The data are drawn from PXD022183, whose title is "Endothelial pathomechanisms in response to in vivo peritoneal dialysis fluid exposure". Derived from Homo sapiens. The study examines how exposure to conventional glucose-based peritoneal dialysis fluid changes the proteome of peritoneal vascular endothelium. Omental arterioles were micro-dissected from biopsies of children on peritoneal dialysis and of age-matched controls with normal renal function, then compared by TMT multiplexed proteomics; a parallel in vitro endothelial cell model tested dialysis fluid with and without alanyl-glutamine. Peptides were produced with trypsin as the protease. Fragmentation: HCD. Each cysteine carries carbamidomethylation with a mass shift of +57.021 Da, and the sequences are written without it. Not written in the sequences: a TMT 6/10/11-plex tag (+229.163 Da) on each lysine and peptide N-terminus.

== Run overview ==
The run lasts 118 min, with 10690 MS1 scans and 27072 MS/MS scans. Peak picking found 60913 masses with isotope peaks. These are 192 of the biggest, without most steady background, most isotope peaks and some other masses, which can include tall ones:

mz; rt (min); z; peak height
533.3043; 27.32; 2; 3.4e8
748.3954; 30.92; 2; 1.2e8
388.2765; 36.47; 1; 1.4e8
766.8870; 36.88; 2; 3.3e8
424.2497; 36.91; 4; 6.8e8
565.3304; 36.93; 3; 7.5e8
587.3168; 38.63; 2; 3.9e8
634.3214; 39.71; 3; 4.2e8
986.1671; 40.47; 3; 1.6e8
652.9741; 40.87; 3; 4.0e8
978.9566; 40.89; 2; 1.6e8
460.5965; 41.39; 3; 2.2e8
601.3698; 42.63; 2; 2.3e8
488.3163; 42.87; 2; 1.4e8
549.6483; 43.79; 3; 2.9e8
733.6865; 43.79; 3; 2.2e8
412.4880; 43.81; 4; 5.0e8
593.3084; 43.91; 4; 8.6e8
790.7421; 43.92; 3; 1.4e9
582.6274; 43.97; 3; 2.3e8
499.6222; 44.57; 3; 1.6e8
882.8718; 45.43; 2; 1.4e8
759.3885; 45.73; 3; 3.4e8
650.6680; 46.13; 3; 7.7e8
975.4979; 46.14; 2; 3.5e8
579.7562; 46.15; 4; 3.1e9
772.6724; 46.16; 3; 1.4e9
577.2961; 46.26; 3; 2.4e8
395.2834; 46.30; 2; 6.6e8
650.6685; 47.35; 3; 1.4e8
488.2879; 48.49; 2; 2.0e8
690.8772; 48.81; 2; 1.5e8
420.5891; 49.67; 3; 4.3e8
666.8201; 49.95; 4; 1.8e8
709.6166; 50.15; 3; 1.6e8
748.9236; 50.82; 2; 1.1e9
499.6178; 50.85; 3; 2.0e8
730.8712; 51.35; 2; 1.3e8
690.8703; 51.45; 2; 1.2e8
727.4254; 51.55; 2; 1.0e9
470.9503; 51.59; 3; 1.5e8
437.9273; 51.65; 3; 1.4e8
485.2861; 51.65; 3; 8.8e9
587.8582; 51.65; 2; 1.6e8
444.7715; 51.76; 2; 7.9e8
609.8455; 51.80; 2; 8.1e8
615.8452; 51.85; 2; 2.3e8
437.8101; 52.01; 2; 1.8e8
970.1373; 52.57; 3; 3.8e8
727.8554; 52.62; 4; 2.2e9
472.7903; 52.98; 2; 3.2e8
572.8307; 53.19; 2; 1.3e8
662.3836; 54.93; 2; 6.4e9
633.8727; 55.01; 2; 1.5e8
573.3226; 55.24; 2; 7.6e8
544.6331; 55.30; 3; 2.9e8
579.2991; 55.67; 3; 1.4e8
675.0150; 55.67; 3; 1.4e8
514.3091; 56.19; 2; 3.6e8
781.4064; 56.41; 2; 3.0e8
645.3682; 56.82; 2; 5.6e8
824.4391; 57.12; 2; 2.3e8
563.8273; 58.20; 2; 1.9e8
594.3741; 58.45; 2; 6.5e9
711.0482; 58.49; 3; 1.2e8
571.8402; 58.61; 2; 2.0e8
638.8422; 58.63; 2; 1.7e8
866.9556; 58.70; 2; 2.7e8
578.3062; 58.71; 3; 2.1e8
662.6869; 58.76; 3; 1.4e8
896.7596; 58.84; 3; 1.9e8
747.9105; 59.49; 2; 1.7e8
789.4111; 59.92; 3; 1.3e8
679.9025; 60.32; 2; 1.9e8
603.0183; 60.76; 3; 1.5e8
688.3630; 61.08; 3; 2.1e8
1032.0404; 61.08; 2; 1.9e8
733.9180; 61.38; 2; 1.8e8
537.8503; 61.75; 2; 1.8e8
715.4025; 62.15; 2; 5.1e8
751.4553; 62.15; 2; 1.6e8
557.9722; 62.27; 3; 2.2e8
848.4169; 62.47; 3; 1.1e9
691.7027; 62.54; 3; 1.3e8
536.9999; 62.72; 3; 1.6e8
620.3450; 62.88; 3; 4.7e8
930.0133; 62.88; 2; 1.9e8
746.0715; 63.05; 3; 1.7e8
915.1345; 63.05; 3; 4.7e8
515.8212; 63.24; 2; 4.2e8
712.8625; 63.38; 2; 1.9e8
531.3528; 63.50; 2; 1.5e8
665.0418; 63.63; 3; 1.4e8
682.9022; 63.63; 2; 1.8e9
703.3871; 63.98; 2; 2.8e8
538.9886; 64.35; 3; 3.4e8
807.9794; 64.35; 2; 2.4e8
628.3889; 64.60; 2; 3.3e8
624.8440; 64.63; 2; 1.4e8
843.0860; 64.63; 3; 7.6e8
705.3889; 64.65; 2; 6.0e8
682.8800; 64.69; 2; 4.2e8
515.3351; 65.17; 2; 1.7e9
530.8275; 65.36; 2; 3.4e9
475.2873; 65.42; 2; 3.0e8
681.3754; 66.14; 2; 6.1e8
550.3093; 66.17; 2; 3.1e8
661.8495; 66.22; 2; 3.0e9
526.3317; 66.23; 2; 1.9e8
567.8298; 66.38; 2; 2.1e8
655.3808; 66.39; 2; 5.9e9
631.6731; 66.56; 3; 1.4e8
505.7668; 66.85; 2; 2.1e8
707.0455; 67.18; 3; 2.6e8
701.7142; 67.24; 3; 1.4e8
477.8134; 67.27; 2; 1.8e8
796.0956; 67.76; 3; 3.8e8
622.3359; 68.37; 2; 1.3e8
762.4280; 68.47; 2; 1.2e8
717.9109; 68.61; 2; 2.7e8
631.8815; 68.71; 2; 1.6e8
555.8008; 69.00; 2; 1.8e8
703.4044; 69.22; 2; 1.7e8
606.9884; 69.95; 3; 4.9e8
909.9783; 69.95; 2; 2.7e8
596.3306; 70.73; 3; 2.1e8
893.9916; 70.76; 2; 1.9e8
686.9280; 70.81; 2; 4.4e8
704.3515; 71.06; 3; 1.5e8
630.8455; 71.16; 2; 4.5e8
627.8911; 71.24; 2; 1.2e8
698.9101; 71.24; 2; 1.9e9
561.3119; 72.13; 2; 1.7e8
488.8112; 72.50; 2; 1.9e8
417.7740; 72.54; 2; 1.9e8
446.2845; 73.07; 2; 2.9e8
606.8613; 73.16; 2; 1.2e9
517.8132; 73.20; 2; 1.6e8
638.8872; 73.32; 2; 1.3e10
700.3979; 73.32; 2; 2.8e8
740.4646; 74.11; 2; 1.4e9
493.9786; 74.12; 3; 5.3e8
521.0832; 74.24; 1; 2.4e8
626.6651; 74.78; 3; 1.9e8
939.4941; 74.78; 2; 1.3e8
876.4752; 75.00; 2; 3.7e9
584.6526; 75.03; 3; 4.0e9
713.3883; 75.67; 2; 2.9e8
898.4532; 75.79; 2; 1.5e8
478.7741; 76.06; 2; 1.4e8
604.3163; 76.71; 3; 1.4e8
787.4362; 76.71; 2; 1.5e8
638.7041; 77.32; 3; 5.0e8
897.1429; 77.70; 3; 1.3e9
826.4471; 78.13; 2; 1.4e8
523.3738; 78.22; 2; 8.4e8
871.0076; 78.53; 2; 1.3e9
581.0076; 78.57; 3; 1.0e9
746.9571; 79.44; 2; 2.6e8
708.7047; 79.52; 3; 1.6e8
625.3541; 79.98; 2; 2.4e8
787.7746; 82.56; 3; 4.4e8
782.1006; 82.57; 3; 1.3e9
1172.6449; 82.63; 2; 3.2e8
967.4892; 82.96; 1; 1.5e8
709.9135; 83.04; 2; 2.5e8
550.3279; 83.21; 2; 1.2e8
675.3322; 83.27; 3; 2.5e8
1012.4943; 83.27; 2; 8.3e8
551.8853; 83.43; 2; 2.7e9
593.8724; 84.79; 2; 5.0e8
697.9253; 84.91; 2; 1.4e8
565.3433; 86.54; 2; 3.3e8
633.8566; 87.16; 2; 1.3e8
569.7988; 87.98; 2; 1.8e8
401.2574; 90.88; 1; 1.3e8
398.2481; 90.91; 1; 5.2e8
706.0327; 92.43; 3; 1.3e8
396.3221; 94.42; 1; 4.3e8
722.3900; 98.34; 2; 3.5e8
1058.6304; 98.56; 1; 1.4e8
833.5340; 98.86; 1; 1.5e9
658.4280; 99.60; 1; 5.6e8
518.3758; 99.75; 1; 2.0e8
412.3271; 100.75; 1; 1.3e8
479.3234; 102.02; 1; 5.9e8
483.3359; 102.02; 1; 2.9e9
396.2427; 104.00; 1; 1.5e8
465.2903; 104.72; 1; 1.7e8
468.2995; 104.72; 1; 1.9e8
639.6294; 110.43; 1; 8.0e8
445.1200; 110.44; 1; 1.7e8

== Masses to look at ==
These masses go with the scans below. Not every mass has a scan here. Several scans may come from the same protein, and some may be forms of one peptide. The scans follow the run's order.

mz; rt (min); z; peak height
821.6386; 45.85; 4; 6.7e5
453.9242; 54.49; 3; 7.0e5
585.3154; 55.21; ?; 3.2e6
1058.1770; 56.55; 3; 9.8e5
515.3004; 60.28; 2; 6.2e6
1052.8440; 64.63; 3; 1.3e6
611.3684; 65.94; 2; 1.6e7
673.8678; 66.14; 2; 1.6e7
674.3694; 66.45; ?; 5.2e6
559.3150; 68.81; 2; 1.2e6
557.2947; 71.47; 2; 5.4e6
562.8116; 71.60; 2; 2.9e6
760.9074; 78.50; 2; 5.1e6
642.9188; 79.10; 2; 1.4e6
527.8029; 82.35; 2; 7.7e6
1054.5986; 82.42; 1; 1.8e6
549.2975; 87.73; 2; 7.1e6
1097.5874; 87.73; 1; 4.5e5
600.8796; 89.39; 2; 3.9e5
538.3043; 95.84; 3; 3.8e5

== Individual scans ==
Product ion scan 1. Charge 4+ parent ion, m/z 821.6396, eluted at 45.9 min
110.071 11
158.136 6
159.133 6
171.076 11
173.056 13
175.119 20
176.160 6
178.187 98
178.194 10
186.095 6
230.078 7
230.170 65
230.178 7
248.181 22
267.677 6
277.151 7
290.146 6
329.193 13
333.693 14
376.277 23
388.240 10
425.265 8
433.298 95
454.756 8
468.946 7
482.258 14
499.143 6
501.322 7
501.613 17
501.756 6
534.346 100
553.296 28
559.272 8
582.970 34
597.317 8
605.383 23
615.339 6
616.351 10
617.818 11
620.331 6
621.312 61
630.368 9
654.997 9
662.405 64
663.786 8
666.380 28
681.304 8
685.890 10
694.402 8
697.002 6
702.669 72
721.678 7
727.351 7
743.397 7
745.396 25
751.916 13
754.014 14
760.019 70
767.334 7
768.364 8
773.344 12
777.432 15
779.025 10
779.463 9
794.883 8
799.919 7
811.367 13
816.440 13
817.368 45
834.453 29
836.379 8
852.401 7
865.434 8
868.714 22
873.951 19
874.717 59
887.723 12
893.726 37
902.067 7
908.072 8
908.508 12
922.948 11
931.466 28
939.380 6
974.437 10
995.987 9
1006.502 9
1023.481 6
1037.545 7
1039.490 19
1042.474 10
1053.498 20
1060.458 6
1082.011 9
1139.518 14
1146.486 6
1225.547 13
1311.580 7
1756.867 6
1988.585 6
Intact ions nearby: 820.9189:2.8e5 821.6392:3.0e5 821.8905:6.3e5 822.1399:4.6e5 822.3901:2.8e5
Fragment annotation: [(534.35, "y3+"), (433.30, "y2+"), (702.67, "b14+++"), (760.02, "b16+++"), (230.17, "cleaved tag"), (662.41, "y5+"), (621.31, "b12+++"), (874.72, "b20+++"), (817.37, "b18+++"), (893.73, "b21+++"), (582.97, "b11+++"), (834.45, "y7+"), (931.47, "b12++"), (745.40, "b5+"), (376.28, "y1+"), (605.38, "y4+"), (1053.50, "b14++"), (873.95, "b11++"), (501.61, "b9+++"), (777.43, "y6+"), (1139.52, "b16++"), (751.92, "b9++"), (816.44, "b10++"), (1225.55, "b18++"), (173.06, "int(DG)"), (922.95, "b12-NH3++"), (388.24, "b2+"), (616.35, "b7++"), (685.89, "b8-NH3++"), (779.03, "b17+++"), (630.37, "b4+"), (1006.50, "y9+"), (995.99, "b13++"), (1082.01, "b15++"), (836.38, "b19+++"), (865.43, "b11-NH3++"), (694.40, "b8++"), (501.32, "b3+"), (743.40, "b9-NH3++"), (230.08, "int(GDG)"), (1311.58, "b20++"), (721.68, "b15+++"), (267.68, "y3++")]
Candidate peptides:
1. SALEDKERDEDDEDGDGDGDGATGK, probability 99%
From: Methionine aminopeptidase 2 (METAP2, P50579)

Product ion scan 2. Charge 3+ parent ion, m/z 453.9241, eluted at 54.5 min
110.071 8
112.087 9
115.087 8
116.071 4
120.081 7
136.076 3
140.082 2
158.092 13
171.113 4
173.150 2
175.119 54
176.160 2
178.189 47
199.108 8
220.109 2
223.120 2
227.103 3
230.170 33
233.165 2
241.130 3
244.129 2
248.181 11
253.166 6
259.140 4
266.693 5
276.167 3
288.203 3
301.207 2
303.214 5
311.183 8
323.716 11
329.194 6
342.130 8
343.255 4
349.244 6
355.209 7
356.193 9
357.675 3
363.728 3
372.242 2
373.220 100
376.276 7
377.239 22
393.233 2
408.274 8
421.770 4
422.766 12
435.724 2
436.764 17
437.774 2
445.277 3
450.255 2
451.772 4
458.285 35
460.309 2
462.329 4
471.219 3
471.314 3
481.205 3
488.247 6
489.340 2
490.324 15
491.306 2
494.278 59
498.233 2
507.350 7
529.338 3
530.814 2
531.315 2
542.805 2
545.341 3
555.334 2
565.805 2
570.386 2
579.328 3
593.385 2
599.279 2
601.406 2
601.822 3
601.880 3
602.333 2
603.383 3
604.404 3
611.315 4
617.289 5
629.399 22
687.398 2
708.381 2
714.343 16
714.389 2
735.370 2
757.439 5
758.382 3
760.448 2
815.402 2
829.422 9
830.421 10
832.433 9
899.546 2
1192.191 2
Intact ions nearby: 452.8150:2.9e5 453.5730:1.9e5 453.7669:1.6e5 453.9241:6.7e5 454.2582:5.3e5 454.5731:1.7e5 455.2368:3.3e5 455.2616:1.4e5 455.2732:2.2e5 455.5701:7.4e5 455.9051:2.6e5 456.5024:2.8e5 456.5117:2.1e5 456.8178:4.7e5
Fragment annotation: [(373.22, "y3+"), (494.28, "b6++"), (175.12, "y1+"), (230.17, "cleaved tag"), (377.24, "b1+"), (629.40, "b3-NH3+"), (436.76, "b5++"), (714.34, "y6+"), (490.32, "b2+"), (158.09, "y1-NH3+"), (323.72, "b3++"), (356.19, "y3-NH3+"), (112.09, "imm R-NH3"), (342.13, "int(PED)"), (199.11, "int(PT)"), (120.08, "imm F"), (355.21, "y3-H2O+"), (488.25, "y4+"), (349.24, "a1+"), (617.29, "y5+"), (259.14, "y2-NH3+"), (171.11, "int(PT-CO)"), (462.33, "a2+"), (227.10, "int(PE)"), (363.73, "b4-NH3++"), (276.17, "y2+"), (357.68, "y6++"), (471.22, "y4-NH3+"), (599.28, "y5-H2O+"), (372.24, "b4++"), (435.72, "y7++"), (542.81, "b7++"), (498.23, "int(RPED)")]
Candidate peptides:
1. FLRPEDPTR, probability 99%
From: Phosphoribosylformylglycinamidine synthase (PFAS, O15067)

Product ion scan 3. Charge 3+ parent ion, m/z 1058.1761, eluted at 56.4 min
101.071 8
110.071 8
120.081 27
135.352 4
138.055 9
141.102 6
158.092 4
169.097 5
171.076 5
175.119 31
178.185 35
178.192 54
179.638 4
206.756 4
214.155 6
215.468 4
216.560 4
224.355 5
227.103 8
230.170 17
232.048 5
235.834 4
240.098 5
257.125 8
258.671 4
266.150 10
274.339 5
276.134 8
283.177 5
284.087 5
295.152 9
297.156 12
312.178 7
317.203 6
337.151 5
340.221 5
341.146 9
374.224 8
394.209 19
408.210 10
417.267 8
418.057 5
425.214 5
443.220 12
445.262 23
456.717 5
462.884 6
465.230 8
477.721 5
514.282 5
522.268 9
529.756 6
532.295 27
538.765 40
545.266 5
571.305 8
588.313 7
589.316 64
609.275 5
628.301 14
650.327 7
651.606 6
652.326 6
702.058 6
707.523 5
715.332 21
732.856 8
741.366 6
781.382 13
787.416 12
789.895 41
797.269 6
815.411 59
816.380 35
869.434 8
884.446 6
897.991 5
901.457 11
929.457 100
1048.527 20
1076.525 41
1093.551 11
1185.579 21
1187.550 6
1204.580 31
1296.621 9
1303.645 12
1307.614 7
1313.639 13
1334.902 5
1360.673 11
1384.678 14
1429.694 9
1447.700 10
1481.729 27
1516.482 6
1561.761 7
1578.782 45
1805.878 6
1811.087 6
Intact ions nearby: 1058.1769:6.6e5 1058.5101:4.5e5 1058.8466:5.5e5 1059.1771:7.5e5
Fragment annotation: [(929.46, "b8+"), (589.32, "b5+"), (815.41, "b7+"), (1578.78, "y14+"), (789.90, "y14++"), (1076.53, "b9+"), (816.38, "y7+"), (1204.58, "b10+"), (175.12, "y1+"), (532.30, "b4+"), (120.08, "imm F"), (1481.73, "y13+"), (445.26, "b3+"), (1185.58, "y10+"), (715.33, "y6+"), (1048.53, "a9+"), (394.21, "int(PPAQ)"), (230.17, "cleaved tag"), (1384.68, "y12+"), (628.30, "y5+"), (781.38, "y14-NH3++"), (1313.64, "y11+"), (443.22, "y3+"), (787.42, "a7+"), (1303.65, "b11+"), (297.16, "int(PAQ)"), (901.46, "a8+"), (1360.67, "b12+"), (266.15, "int(PPA)"), (1447.70, "b13+"), (341.15, "int(PEN)"), (1429.69, "b13-H2O+"), (295.15, "y2-NH3+"), (1296.62, "y11-NH3+"), (522.27, "int(PPAQQ)"), (276.13, "int(FQ)"), (417.27, "a3+"), (257.13, "int(QQ)"), (571.31, "b5-H2O+"), (101.07, "imm Q"), (227.10, "int(PE)"), (732.86, "y13-NH3++"), (374.22, "b2+"), (465.23, "y8++"), (110.07, "imm H"), (1561.76, "y14-NH3+"), (650.33, "int(PPAQQQ)"), (312.18, "y2+"), (741.37, "y13++"), (1805.88, "y17-CH4SO+"), (1187.55, "b10-NH3+"), (141.10, "int(PA-CO)"), (317.20, "b1+"), (425.21, "int(PAQQ)"), (169.10, "int(PA)"), (514.28, "b4-H2O+"), (158.09, "y1-NH3+")]
Candidate peptides:
1. SGASGPENFQVGSM[Oxidation]PPAQQQITSGQMHR, probability 99%
From: Talin-1 (TLN1, Q9Y490)

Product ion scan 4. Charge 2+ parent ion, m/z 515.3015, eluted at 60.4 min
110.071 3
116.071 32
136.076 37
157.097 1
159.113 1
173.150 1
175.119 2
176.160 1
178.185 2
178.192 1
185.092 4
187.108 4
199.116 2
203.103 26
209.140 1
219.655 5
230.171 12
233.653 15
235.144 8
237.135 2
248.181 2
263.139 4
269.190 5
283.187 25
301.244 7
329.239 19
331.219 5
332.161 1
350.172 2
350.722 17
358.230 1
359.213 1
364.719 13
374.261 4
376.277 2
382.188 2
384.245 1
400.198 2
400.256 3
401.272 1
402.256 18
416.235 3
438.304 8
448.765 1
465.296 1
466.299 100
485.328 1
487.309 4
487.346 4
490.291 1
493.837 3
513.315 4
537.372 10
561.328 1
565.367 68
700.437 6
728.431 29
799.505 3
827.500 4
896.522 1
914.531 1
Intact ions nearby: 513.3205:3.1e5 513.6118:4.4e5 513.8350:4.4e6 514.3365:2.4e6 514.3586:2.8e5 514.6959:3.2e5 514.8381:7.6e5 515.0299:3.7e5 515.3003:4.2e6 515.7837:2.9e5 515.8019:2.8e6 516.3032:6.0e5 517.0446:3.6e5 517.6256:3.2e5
Fragment annotation: [(466.30, "b2+"), (565.37, "b3+"), (136.08, "imm Y"), (116.07, "y1+"), (728.43, "b4+"), (203.10, "y2+"), (329.24, "b1+"), (364.72, "b4++"), (230.17, "cleaved tag"), (537.37, "a3+"), (235.14, "int(VY-CO)"), (438.30, "a2+"), (301.24, "a1+"), (700.44, "a4+"), (827.50, "b5+"), (185.09, "y2-H2O+"), (187.11, "int(VS)"), (263.14, "int(VY)"), (799.51, "a5+"), (110.07, "imm H"), (350.17, "int(YVS)"), (237.14, "int(HV)"), (400.20, "int(HVY)"), (209.14, "int(HV-CO)"), (896.52, "b6-H2O+"), (332.16, "int(YVS-H2O)"), (448.77, "b6-H2O++"), (159.11, "int(VS-CO)"), (914.53, "b6+")]
Candidate peptides:
1. VHVYVSP, probability 95%
From: Sulfite oxidase, mitochondrial (SUOX, P51687)

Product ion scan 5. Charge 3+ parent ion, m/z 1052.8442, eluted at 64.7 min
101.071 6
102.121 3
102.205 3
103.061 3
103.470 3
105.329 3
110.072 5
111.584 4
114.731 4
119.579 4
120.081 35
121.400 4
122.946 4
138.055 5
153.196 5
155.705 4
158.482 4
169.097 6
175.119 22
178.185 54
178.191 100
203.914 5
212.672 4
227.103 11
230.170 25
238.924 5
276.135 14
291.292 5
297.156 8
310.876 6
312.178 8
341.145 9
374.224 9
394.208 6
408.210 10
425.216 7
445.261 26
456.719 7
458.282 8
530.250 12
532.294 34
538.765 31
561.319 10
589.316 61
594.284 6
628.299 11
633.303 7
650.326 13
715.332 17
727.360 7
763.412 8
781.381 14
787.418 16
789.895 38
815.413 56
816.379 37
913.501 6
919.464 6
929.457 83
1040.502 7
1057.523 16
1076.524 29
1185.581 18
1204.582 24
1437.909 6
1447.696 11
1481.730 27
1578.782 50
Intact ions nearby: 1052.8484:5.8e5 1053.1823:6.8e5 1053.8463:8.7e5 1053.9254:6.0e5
Against scan 3, the neutral mass is about 16.00 Da lighter. Shared peaks include scan 3's y2+, y5+, y6+, y7+, y10+, y13+, y14+ and y14++.
Fragment annotation: [(929.46, "b8+"), (589.32, "b5+"), (815.41, "b7+"), (1578.78, "y14+"), (789.90, "y14++"), (816.38, "y7+"), (120.08, "imm F"), (532.29, "b4+"), (1076.52, "b9+"), (1481.73, "y13+"), (445.26, "b3+"), (230.17, "cleaved tag"), (1204.58, "b10+"), (175.12, "y1+"), (1185.58, "y10+"), (715.33, "y6+"), (787.42, "a7+"), (1057.52, "y9+"), (781.38, "y14-NH3++"), (276.14, "int(FQ)"), (650.33, "int(PPAQQQ)"), (227.10, "int(PE)"), (628.30, "y5+"), (1447.70, "b13+"), (561.32, "a5+"), (374.22, "b2+"), (341.15, "int(PEN)"), (297.16, "int(PAQ)"), (312.18, "y2+"), (456.72, "y8-NH3++"), (425.22, "int(PAQQ)"), (1040.50, "y9-NH3+"), (394.21, "int(PPAQ)"), (101.07, "imm Q"), (169.10, "int(PA)"), (110.07, "imm H")]
Candidate peptides:
1. SGASGPENFQVGSMPPAQQQITSGQMHR, probability 99%
From: Talin-1 (TLN1, Q9Y490)

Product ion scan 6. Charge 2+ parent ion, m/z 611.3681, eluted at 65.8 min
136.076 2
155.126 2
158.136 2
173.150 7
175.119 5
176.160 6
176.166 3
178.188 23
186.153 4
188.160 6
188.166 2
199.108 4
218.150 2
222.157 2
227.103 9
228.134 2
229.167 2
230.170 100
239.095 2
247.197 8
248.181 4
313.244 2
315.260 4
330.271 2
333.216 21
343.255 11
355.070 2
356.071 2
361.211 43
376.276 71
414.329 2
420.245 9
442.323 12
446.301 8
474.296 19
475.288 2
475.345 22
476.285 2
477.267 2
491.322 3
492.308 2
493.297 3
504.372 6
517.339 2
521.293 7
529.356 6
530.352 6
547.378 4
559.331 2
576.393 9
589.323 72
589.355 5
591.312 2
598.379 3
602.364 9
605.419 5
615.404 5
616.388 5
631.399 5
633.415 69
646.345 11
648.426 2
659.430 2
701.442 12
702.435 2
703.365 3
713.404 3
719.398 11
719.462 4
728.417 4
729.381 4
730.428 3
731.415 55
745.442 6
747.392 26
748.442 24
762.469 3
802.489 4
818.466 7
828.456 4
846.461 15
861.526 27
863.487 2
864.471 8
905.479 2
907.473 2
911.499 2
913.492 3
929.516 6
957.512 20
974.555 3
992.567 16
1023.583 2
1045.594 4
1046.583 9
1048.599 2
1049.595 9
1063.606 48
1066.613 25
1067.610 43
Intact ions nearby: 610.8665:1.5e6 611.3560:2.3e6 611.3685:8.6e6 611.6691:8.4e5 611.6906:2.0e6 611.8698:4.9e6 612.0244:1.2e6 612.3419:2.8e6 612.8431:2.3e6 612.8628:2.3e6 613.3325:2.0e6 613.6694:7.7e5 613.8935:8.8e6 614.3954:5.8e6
Fragment annotation: [(230.17, "cleaved tag"), (589.32, "b3+"), (376.28, "y1+"), (633.42, "y4+"), (731.42, "y5-NH3+"), (361.21, "b1+"), (861.53, "y6+"), (747.39, "b5+"), (748.44, "y5+"), (475.35, "y2+"), (333.22, "a1+"), (474.30, "b2+"), (846.46, "b6+"), (719.40, "a5+"), (646.35, "b4+"), (602.36, "prec-H2O++"), (576.39, "y3+"), (446.30, "a2+"), (818.47, "a6+"), (615.40, "y4-H2O+"), (616.39, "y4-NH3+"), (729.38, "b5-H2O+"), (828.46, "b6-H2O+"), (730.43, "y5-H2O+")]
Candidate peptides:
1. MLDGTVK, probability 99%
From: Talin-1 (TLN1, Q9Y490)

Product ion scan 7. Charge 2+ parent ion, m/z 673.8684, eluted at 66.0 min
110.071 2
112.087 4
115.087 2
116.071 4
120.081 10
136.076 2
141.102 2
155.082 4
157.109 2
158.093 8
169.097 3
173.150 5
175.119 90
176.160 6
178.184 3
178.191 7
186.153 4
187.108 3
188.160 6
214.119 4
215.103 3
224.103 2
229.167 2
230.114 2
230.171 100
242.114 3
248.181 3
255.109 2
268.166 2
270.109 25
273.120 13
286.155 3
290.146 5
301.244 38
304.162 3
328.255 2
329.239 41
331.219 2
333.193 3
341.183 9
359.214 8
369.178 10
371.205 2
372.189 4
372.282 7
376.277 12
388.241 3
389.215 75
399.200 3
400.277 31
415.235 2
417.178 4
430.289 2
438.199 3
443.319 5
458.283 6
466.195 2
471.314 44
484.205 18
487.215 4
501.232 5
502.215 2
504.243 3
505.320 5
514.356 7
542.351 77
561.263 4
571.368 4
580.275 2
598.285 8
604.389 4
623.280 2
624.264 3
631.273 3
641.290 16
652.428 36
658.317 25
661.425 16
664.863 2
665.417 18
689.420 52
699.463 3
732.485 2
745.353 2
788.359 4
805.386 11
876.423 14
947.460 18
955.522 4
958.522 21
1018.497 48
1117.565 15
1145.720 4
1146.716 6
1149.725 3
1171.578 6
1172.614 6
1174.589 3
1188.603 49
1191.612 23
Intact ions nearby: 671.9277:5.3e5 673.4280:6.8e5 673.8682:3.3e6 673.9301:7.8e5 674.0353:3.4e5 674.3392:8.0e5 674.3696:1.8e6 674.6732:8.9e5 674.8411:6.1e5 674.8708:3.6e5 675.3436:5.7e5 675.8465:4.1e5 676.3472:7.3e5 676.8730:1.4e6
Fragment annotation: [(230.17, "cleaved tag"), (175.12, "y1+"), (542.35, "b4+"), (389.22, "y3+"), (689.42, "b5+"), (1018.50, "y10+"), (471.31, "b3+"), (329.24, "b1+"), (301.24, "a1+"), (400.28, "b2+"), (658.32, "y6+"), (270.11, "int(PGD)"), (958.52, "b8+"), (484.21, "int(PGDVD)"), (947.46, "y9+"), (661.43, "a5+"), (641.29, "y6-NH3+"), (876.42, "y8+"), (273.12, "y2-NH3+"), (805.39, "y7+"), (120.08, "imm F"), (369.18, "int(PGDV)"), (158.09, "y1-NH3+"), (372.28, "a2+"), (514.36, "a4+"), (1172.61, "b10+"), (443.32, "a3+"), (290.15, "y2+"), (112.09, "imm R-NH3"), (417.18, "int(FPGD)"), (214.12, "int(AAA)"), (155.08, "int(PG)"), (788.36, "y7-NH3+"), (487.22, "y4-NH3+"), (561.26, "y5+"), (372.19, "y3-NH3+"), (215.10, "int(DV)"), (504.24, "y4+"), (187.11, "int(DV-CO)"), (371.21, "y3-H2O+"), (664.86, "prec-H2O++"), (157.11, "y1-H2O+")]
Candidate peptides:
1. VAAAFPGDVDR, probability 99%
From: Glycogen phosphorylase, muscle form (PYGM, P11217)

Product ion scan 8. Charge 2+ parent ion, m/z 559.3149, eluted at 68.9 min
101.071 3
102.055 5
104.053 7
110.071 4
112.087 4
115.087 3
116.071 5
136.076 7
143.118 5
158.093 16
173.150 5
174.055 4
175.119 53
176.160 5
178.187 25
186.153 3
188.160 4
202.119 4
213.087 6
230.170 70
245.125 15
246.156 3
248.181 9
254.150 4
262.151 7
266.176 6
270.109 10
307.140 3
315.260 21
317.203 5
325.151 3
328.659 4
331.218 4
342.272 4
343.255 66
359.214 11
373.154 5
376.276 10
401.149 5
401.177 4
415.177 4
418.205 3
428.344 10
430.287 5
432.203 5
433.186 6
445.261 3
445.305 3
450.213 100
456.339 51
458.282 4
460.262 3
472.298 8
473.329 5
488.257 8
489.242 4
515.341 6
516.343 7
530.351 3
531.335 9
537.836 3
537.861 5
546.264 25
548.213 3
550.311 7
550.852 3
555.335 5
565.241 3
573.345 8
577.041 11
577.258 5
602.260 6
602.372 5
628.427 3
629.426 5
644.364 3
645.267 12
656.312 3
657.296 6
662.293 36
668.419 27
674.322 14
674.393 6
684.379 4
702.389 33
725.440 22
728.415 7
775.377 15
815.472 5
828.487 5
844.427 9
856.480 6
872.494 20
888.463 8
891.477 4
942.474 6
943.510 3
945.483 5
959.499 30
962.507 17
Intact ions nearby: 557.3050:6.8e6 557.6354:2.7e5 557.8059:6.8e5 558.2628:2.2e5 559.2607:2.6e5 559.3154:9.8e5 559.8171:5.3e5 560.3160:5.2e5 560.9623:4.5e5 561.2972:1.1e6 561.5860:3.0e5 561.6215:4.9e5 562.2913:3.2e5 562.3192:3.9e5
Fragment annotation: [(450.21, "y4+"), (230.17, "cleaved tag"), (343.26, "b1+"), (175.12, "y1+"), (456.34, "b2+"), (662.29, "y6+"), (668.42, "b4+"), (725.44, "b5+"), (315.26, "a1+"), (158.09, "y1-NH3+"), (245.13, "y2-NH3+"), (775.38, "y7+"), (645.27, "y6-NH3+"), (428.34, "a2+"), (270.11, "int(PDG)"), (104.05, "imm M"), (550.31, "prec-H2O++"), (262.15, "y2+"), (856.48, "b6+"), (213.09, "int(PD)"), (433.19, "y4-NH3+"), (828.49, "a6+"), (401.15, "int(PDGM)"), (432.20, "y4-H2O+"), (112.09, "imm R-NH3"), (565.24, "y5+"), (548.21, "y5-NH3+"), (943.51, "b7+")]
Candidate peptides:
1. LIPDGMSR, probability 99%
From: Protein furry homolog-like (FRYL, O94915)

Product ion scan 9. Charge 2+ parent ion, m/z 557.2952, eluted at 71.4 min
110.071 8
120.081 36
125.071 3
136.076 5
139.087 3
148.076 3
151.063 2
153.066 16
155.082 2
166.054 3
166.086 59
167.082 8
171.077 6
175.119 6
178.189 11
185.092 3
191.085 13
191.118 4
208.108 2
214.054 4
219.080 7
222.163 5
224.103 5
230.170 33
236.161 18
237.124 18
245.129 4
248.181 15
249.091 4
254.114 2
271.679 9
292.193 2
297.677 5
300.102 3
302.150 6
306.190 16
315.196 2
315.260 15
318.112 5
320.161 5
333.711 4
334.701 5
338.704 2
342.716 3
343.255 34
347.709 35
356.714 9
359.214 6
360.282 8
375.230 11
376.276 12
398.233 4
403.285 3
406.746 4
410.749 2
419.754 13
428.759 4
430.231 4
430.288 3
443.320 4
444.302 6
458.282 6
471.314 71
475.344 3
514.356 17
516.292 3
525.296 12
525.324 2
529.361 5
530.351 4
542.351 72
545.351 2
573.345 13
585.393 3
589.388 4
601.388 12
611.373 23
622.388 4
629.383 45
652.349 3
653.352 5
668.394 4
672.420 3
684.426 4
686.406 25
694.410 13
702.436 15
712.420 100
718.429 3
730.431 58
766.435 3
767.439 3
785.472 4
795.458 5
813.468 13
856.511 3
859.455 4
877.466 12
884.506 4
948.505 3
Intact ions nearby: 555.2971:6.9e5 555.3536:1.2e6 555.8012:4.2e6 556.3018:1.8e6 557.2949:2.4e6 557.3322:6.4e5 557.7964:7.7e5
Fragment annotation: [(712.42, "b5-H2O+"), (542.35, "b3+"), (471.31, "b2+"), (166.09, "y1+"), (730.43, "b5+"), (629.38, "b4+"), (120.08, "imm F"), (343.26, "b1+"), (230.17, "cleaved tag"), (611.37, "b4-H2O+"), (237.12, "y2+"), (514.36, "a3+"), (315.26, "a1+"), (702.44, "a5+"), (813.47, "b6-CH4SO+"), (191.09, "int(M[Oxidation]A-CO)"), (877.47, "b6+"), (525.30, "prec-CH4SO++"), (601.39, "a4+"), (219.08, "int(M[Oxidation]A)"), (320.16, "y3-CH4SO+"), (249.09, "int(TM[Oxidation])"), (884.51, "b7-CH4SO+"), (443.32, "a2+"), (859.46, "b6-H2O+"), (948.51, "b7+"), (148.08, "y1-H2O+"), (525.32, "b3-NH3+")]
Candidate peptides:
1. IQASTM[Oxidation]AF, probability 99%
From: Transgelin-2 (TAGLN2, P37802)

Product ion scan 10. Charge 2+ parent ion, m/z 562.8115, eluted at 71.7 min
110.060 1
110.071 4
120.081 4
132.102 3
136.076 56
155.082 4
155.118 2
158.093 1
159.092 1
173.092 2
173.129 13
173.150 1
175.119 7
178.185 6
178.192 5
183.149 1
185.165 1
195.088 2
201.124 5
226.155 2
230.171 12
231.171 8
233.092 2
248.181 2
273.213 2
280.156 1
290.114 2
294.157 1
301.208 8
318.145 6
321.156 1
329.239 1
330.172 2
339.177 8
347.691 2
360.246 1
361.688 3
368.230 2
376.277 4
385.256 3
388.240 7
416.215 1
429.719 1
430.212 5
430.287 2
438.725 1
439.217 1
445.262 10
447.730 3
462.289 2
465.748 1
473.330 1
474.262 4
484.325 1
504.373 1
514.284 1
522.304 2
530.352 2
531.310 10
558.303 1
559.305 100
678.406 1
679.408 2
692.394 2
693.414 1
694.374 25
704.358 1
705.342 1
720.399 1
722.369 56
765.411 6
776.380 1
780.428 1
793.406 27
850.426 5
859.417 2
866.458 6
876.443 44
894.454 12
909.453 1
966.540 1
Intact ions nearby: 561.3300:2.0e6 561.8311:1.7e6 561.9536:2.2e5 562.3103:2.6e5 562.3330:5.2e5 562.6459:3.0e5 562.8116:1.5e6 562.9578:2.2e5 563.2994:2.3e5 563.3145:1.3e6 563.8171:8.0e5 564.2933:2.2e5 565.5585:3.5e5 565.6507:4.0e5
Fragment annotation: [(559.31, "b4+"), (722.37, "b5+"), (136.08, "imm Y"), (876.44, "b7-H2O+"), (793.41, "b6+"), (694.37, "a5+"), (173.13, "int(TV-CO)"), (894.45, "b7+"), (230.17, "cleaved tag"), (445.26, "b3+"), (531.31, "a4+"), (301.21, "b1+"), (231.17, "y2+"), (388.24, "b2+"), (765.41, "a6+"), (866.46, "a7+"), (201.12, "int(TV)"), (155.08, "int(AT-H2O)"), (132.10, "y1+"), (273.21, "a1+"), (173.09, "int(AT)"), (705.34, "b5-NH3+"), (776.38, "b6-NH3+"), (360.25, "a2+"), (704.36, "b5-H2O+")]
Candidate peptides:
1. ASGNYATVI, probability 99%
From: Large ribosomal subunit protein uL2 (RPL8, P62917)

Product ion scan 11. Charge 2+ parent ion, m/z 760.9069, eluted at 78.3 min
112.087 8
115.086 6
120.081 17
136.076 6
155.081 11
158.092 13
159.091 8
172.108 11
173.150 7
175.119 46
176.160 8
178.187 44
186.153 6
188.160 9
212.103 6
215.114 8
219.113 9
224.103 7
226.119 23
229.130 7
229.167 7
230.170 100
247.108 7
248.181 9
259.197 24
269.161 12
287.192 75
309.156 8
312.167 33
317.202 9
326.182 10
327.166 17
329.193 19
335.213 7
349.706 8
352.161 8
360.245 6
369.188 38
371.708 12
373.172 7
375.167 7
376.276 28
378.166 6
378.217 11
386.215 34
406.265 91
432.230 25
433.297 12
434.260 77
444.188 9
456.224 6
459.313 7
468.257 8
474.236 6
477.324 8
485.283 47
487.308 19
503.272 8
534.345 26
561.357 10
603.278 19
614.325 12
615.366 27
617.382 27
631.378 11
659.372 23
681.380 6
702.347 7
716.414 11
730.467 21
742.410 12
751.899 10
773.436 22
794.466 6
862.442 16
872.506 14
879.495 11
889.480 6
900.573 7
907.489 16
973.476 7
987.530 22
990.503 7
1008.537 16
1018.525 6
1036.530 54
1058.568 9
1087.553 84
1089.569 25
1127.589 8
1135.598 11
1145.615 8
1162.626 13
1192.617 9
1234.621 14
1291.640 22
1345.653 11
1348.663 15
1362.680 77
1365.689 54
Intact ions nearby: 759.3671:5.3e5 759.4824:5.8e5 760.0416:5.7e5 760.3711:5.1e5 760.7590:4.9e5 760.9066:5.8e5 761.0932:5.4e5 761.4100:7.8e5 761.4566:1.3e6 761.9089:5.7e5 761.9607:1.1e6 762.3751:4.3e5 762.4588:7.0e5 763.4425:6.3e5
Fragment annotation: [(230.17, "cleaved tag"), (406.27, "a2+"), (1087.55, "y10+"), (434.26, "b2+"), (287.19, "b1+"), (1036.53, "b7+"), (485.28, "y5+"), (175.12, "y1+"), (369.19, "y4-NH3+"), (386.22, "y4+"), (312.17, "y3-NH3+"), (259.20, "a1+"), (659.37, "b4+"), (226.12, "int(PQ)"), (329.19, "y3+"), (603.28, "int(PQTFE)"), (120.08, "imm F"), (327.17, "int(PQT)"), (862.44, "y8+"), (907.49, "b6+"), (1008.54, "a7+"), (1234.62, "y11+"), (158.09, "y1-NH3+"), (614.33, "y6+"), (742.41, "b5-H2O+"), (155.08, "int(GP)"), (631.38, "a4+"), (879.50, "a6+"), (1135.60, "b8+"), (751.90, "prec-H2O++"), (1192.62, "b9+"), (468.26, "y5-NH3+"), (309.16, "int(PQT-H2O)"), (112.09, "imm R-NH3"), (215.11, "y2-NH3+"), (990.50, "y9+"), (973.48, "y9-NH3+"), (702.35, "int(PQTFEV)"), (212.10, "int(GPG)"), (474.24, "int(FPQT)"), (889.48, "b6-H2O+"), (1018.53, "b7-H2O+"), (378.17, "int(TFE)")]
Candidate peptides:
1. GFPQTFEVGPGR, probability 99%
From: Malonyl-CoA-acyl carrier protein transacylase, mitochondrial (MCAT, Q8IVS2)

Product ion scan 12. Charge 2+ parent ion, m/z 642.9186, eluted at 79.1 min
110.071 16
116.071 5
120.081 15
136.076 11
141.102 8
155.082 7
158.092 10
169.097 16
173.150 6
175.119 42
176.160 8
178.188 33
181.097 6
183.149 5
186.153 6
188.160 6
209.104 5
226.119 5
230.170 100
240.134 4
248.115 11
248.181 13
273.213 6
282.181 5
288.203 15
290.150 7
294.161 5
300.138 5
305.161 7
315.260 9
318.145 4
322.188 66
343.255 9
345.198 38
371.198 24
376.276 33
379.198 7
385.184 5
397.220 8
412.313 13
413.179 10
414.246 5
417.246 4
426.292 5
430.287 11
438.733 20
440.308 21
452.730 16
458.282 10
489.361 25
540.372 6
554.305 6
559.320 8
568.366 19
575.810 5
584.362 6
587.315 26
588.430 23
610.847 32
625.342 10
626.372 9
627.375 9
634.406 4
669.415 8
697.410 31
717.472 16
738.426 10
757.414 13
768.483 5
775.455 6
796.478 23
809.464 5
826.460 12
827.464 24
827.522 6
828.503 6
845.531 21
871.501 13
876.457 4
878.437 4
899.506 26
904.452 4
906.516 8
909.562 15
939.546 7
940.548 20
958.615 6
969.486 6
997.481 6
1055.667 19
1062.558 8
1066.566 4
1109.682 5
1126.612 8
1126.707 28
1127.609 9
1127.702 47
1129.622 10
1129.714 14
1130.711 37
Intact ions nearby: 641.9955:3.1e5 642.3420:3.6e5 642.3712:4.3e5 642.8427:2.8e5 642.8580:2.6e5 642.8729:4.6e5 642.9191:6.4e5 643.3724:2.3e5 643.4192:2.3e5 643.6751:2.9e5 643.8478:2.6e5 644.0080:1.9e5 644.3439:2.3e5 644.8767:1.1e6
Fragment annotation: [(230.17, "cleaved tag"), (376.28, "y1+"), (697.41, "b4+"), (489.36, "y2+"), (796.48, "b5+"), (588.43, "y3+"), (845.53, "y5+"), (440.31, "b2+"), (568.37, "b3+"), (717.47, "y4+"), (909.56, "b6+"), (412.31, "a2+"), (669.42, "a4+"), (540.37, "a3+"), (958.62, "y6+"), (828.50, "y5-NH3+"), (827.52, "y5-H2O+"), (768.48, "a5+"), (634.41, "prec-NH3++")]
Candidate peptides:
1. PIQEVLK, probability 85%
Likely also present: DIPAMLPAAR (2+, m/z 642.37): y1+ 175.12, y4+ 414.25, b2+ 458.28, b4+ 626.37, b5+ 757.41, y8+ 826.46, y9+ 939.55

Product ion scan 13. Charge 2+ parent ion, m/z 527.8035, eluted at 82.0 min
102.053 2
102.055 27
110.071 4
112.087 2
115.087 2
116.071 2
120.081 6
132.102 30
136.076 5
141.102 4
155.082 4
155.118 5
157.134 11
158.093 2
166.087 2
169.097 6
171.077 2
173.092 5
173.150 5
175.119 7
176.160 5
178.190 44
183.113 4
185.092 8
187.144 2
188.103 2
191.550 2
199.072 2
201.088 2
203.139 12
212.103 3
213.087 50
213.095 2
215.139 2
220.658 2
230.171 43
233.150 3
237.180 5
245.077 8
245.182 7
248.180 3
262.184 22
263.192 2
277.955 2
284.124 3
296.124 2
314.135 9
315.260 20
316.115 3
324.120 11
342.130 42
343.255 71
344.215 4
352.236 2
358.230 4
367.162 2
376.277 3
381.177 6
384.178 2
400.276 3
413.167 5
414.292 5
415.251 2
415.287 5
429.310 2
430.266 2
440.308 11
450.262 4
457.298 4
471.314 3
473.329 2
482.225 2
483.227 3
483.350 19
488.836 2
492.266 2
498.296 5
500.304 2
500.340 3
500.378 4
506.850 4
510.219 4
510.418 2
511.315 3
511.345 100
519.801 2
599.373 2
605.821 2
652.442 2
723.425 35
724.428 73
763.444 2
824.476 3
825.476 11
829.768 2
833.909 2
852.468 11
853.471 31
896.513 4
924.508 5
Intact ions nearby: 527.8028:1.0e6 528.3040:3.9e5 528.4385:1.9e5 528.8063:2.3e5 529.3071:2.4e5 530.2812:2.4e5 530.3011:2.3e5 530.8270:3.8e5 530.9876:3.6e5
Fragment annotation: [(511.35, "b3+"), (343.26, "b1+"), (230.17, "cleaved tag"), (342.13, "int(PDE)"), (723.43, "b5+"), (132.10, "y1+"), (102.06, "imm E"), (315.26, "a1+"), (483.35, "a3+"), (203.14, "y2+"), (440.31, "b2+"), (324.12, "int(PDE-H2O)"), (852.47, "b6+"), (381.18, "int(PAPD)"), (413.17, "int(APDE)"), (510.22, "int(PAPDE)"), (284.12, "int(APD)"), (316.12, "int(DEA)"), (824.48, "a6+")]
Candidate peptides:
1. LPAPDEAI, probability 95%
From: Glycogen phosphorylase, muscle form (PYGM, P11217)

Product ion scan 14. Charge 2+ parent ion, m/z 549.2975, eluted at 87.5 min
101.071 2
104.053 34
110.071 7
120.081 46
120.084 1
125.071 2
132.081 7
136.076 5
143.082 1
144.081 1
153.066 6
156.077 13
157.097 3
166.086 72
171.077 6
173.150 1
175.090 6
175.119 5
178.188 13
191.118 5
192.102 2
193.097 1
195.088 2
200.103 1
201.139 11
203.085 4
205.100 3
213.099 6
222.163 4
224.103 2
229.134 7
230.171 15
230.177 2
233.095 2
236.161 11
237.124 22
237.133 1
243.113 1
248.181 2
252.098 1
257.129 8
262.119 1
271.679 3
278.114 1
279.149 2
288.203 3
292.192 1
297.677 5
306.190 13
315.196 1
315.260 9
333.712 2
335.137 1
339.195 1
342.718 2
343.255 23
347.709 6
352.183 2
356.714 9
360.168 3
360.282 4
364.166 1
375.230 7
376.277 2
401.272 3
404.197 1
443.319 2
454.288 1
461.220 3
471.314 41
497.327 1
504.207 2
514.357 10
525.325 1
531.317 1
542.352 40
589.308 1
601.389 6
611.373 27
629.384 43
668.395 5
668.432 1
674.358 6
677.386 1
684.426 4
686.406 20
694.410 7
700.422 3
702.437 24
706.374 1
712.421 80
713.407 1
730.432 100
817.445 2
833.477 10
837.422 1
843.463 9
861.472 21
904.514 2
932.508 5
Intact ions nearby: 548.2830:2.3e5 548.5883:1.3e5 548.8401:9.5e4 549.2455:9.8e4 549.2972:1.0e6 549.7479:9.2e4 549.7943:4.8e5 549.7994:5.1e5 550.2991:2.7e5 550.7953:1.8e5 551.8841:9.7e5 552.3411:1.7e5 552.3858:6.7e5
Relative to scan 9, the neutral mass is about 16.00 Da lighter. The peaks in common include scan 9's b1+, b2+, b3+, b4+, b5+, y1+ and y2+. Moved by the same mass: that scan's b6+ to 861.47, b7+ to 932.51.
Fragment annotation: [(730.43, "b5+"), (712.42, "b5-H2O+"), (166.09, "y1+"), (120.08, "imm F"), (629.38, "b4+"), (471.31, "b2+"), (542.35, "b3+"), (104.05, "imm M"), (611.37, "b4-H2O+"), (702.44, "a5+"), (343.26, "b1+"), (237.12, "y2+"), (861.47, "b6+"), (230.17, "cleaved tag"), (833.48, "a6+"), (514.36, "a3+"), (843.46, "b6-H2O+"), (315.26, "a1+"), (601.39, "a4+"), (175.09, "int(MA-CO)"), (932.51, "b7+"), (203.09, "int(MA)"), (205.10, "int(TM-CO)"), (443.32, "a2+"), (904.51, "a7+"), (101.07, "imm Q"), (233.10, "int(TM)"), (200.10, "int(QA)"), (454.29, "b2-NH3+"), (525.33, "b3-NH3+"), (713.41, "b5-NH3+")]
Candidate peptides:
1. IQASTMAF, probability 99%
From: Transgelin-2 (TAGLN2, P37802)

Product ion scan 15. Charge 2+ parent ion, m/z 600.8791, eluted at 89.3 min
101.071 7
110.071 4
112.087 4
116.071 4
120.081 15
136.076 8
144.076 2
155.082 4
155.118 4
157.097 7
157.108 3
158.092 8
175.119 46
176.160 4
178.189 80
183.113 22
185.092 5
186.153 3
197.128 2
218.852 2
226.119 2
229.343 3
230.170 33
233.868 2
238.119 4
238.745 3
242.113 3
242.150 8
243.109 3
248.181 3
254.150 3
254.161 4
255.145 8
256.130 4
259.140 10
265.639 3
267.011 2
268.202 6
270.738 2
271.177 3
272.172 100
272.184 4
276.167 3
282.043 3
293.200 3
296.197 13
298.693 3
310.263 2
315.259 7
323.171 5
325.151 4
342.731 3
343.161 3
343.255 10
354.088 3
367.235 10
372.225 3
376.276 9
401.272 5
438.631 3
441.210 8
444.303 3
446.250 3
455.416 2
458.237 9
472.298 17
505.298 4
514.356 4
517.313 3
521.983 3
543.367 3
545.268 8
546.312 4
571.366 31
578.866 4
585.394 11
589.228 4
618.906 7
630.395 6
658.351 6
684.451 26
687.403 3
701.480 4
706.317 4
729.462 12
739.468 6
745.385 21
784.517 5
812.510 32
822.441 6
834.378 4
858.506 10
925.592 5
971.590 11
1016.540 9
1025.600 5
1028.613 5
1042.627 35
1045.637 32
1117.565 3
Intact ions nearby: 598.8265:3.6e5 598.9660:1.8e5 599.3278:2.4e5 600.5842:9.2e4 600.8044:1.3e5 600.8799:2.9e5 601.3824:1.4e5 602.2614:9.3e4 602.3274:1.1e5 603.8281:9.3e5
Fragment annotation: [(175.12, "y1+"), (230.17, "cleaved tag"), (812.51, "b5+"), (571.37, "b3+"), (684.45, "b4+"), (472.30, "b2+"), (729.46, "y6+"), (858.51, "y7+"), (343.26, "b1+"), (259.14, "y2-NH3+"), (158.09, "y1-NH3+"), (315.26, "a1+"), (101.07, "imm Q"), (630.40, "y5+"), (925.59, "b6+"), (784.52, "a5+"), (112.09, "imm R-NH3"), (157.11, "y1-H2O+"), (276.17, "y2+"), (543.37, "a3+"), (372.23, "y3-NH3+"), (444.30, "a2+"), (517.31, "y4+")]
Candidate peptides:
1. LEVLQLTR, probability 99%
From: Uncharacterized protein C6orf136 (C6orf136, Q5SQH8)

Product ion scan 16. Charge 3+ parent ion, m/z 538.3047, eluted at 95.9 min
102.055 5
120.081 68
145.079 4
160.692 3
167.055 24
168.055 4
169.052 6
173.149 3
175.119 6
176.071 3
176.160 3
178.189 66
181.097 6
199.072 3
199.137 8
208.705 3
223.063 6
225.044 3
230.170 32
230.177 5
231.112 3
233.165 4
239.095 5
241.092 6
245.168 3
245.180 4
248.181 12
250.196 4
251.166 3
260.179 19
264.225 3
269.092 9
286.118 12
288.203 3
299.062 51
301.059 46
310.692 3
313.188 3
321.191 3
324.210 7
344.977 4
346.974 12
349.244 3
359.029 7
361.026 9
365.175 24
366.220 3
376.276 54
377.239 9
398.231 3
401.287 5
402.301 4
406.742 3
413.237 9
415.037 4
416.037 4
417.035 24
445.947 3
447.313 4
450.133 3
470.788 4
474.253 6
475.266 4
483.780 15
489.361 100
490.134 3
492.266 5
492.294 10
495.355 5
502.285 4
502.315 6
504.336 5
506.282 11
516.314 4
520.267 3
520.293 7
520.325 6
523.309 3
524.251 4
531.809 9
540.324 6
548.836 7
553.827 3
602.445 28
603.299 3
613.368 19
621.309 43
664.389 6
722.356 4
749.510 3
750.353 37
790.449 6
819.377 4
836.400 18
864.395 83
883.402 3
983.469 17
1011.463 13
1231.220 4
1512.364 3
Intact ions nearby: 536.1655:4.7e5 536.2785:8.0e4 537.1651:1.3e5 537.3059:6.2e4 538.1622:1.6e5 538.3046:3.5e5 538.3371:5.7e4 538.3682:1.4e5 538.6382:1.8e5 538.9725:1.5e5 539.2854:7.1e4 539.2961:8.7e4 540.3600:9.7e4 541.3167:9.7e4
Fragment annotation: [(489.36, "y2+"), (864.40, "b5+"), (120.08, "imm F"), (376.28, "y1+"), (621.31, "b3+"), (750.35, "b4+"), (230.17, "cleaved tag"), (602.45, "y3+"), (836.40, "a5+"), (983.47, "a6+"), (1011.46, "b6+"), (506.28, "b2+"), (377.24, "b1+"), (102.06, "imm E"), (245.18, "y2++"), (722.36, "a4+"), (749.51, "y4+"), (349.24, "a1+"), (603.30, "b3-H2O+")]
Candidate peptides:
1. FEDENFILK, probability 99%
From: Peptidyl-prolyl cis-trans isomerase A (PPIA, P62937)

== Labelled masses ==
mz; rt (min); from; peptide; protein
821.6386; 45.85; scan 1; SALEDKERDEDDEDGDGDGDGATGK; METAP2
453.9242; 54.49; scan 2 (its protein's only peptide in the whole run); FLRPEDPTR; PFAS (rests on one peptide)
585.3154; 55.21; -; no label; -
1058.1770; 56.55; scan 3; SGASGPENFQVGSM[Oxidation]PPAQQQITSGQMHR; TLN1
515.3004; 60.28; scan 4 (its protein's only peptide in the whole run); VHVYVSP; SUOX (rests on one peptide)
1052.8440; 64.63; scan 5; SGASGPENFQVGSMPPAQQQITSGQMHR; TLN1
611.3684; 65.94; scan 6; MLDGTVK; TLN1
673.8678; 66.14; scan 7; VAAAFPGDVDR; PYGM
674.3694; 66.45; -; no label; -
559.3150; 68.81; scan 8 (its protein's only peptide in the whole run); LIPDGMSR; FRYL (rests on one peptide)
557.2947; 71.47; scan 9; IQASTM[Oxidation]AF; TAGLN2
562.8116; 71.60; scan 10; ASGNYATVI; RPL8
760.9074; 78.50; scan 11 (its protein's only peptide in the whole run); GFPQTFEVGPGR; MCAT (rests on one peptide)
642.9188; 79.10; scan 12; PIQEVLK; -
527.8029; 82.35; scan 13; LPAPDEAI; PYGM
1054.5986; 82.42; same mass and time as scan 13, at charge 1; LPAPDEAI; PYGM
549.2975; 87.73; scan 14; IQASTMAF; TAGLN2
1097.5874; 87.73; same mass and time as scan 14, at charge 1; IQASTMAF; TAGLN2
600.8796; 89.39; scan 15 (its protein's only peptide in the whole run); LEVLQLTR; C6orf136 (rests on one peptide)
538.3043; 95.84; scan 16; FEDENFILK; PPIA

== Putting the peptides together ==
- Scans 3, 5 and 6: 2 peptides of Talin-1 (TLN1, Q9Y490). These scans cover residues 92-98 and 455-482 of its 2541 residues.
- Scans 7 and 13: 2 peptides of Glycogen phosphorylase, muscle form (PYGM, P11217). These scans cover residues 415-425 and 835-842 of its 842 residues.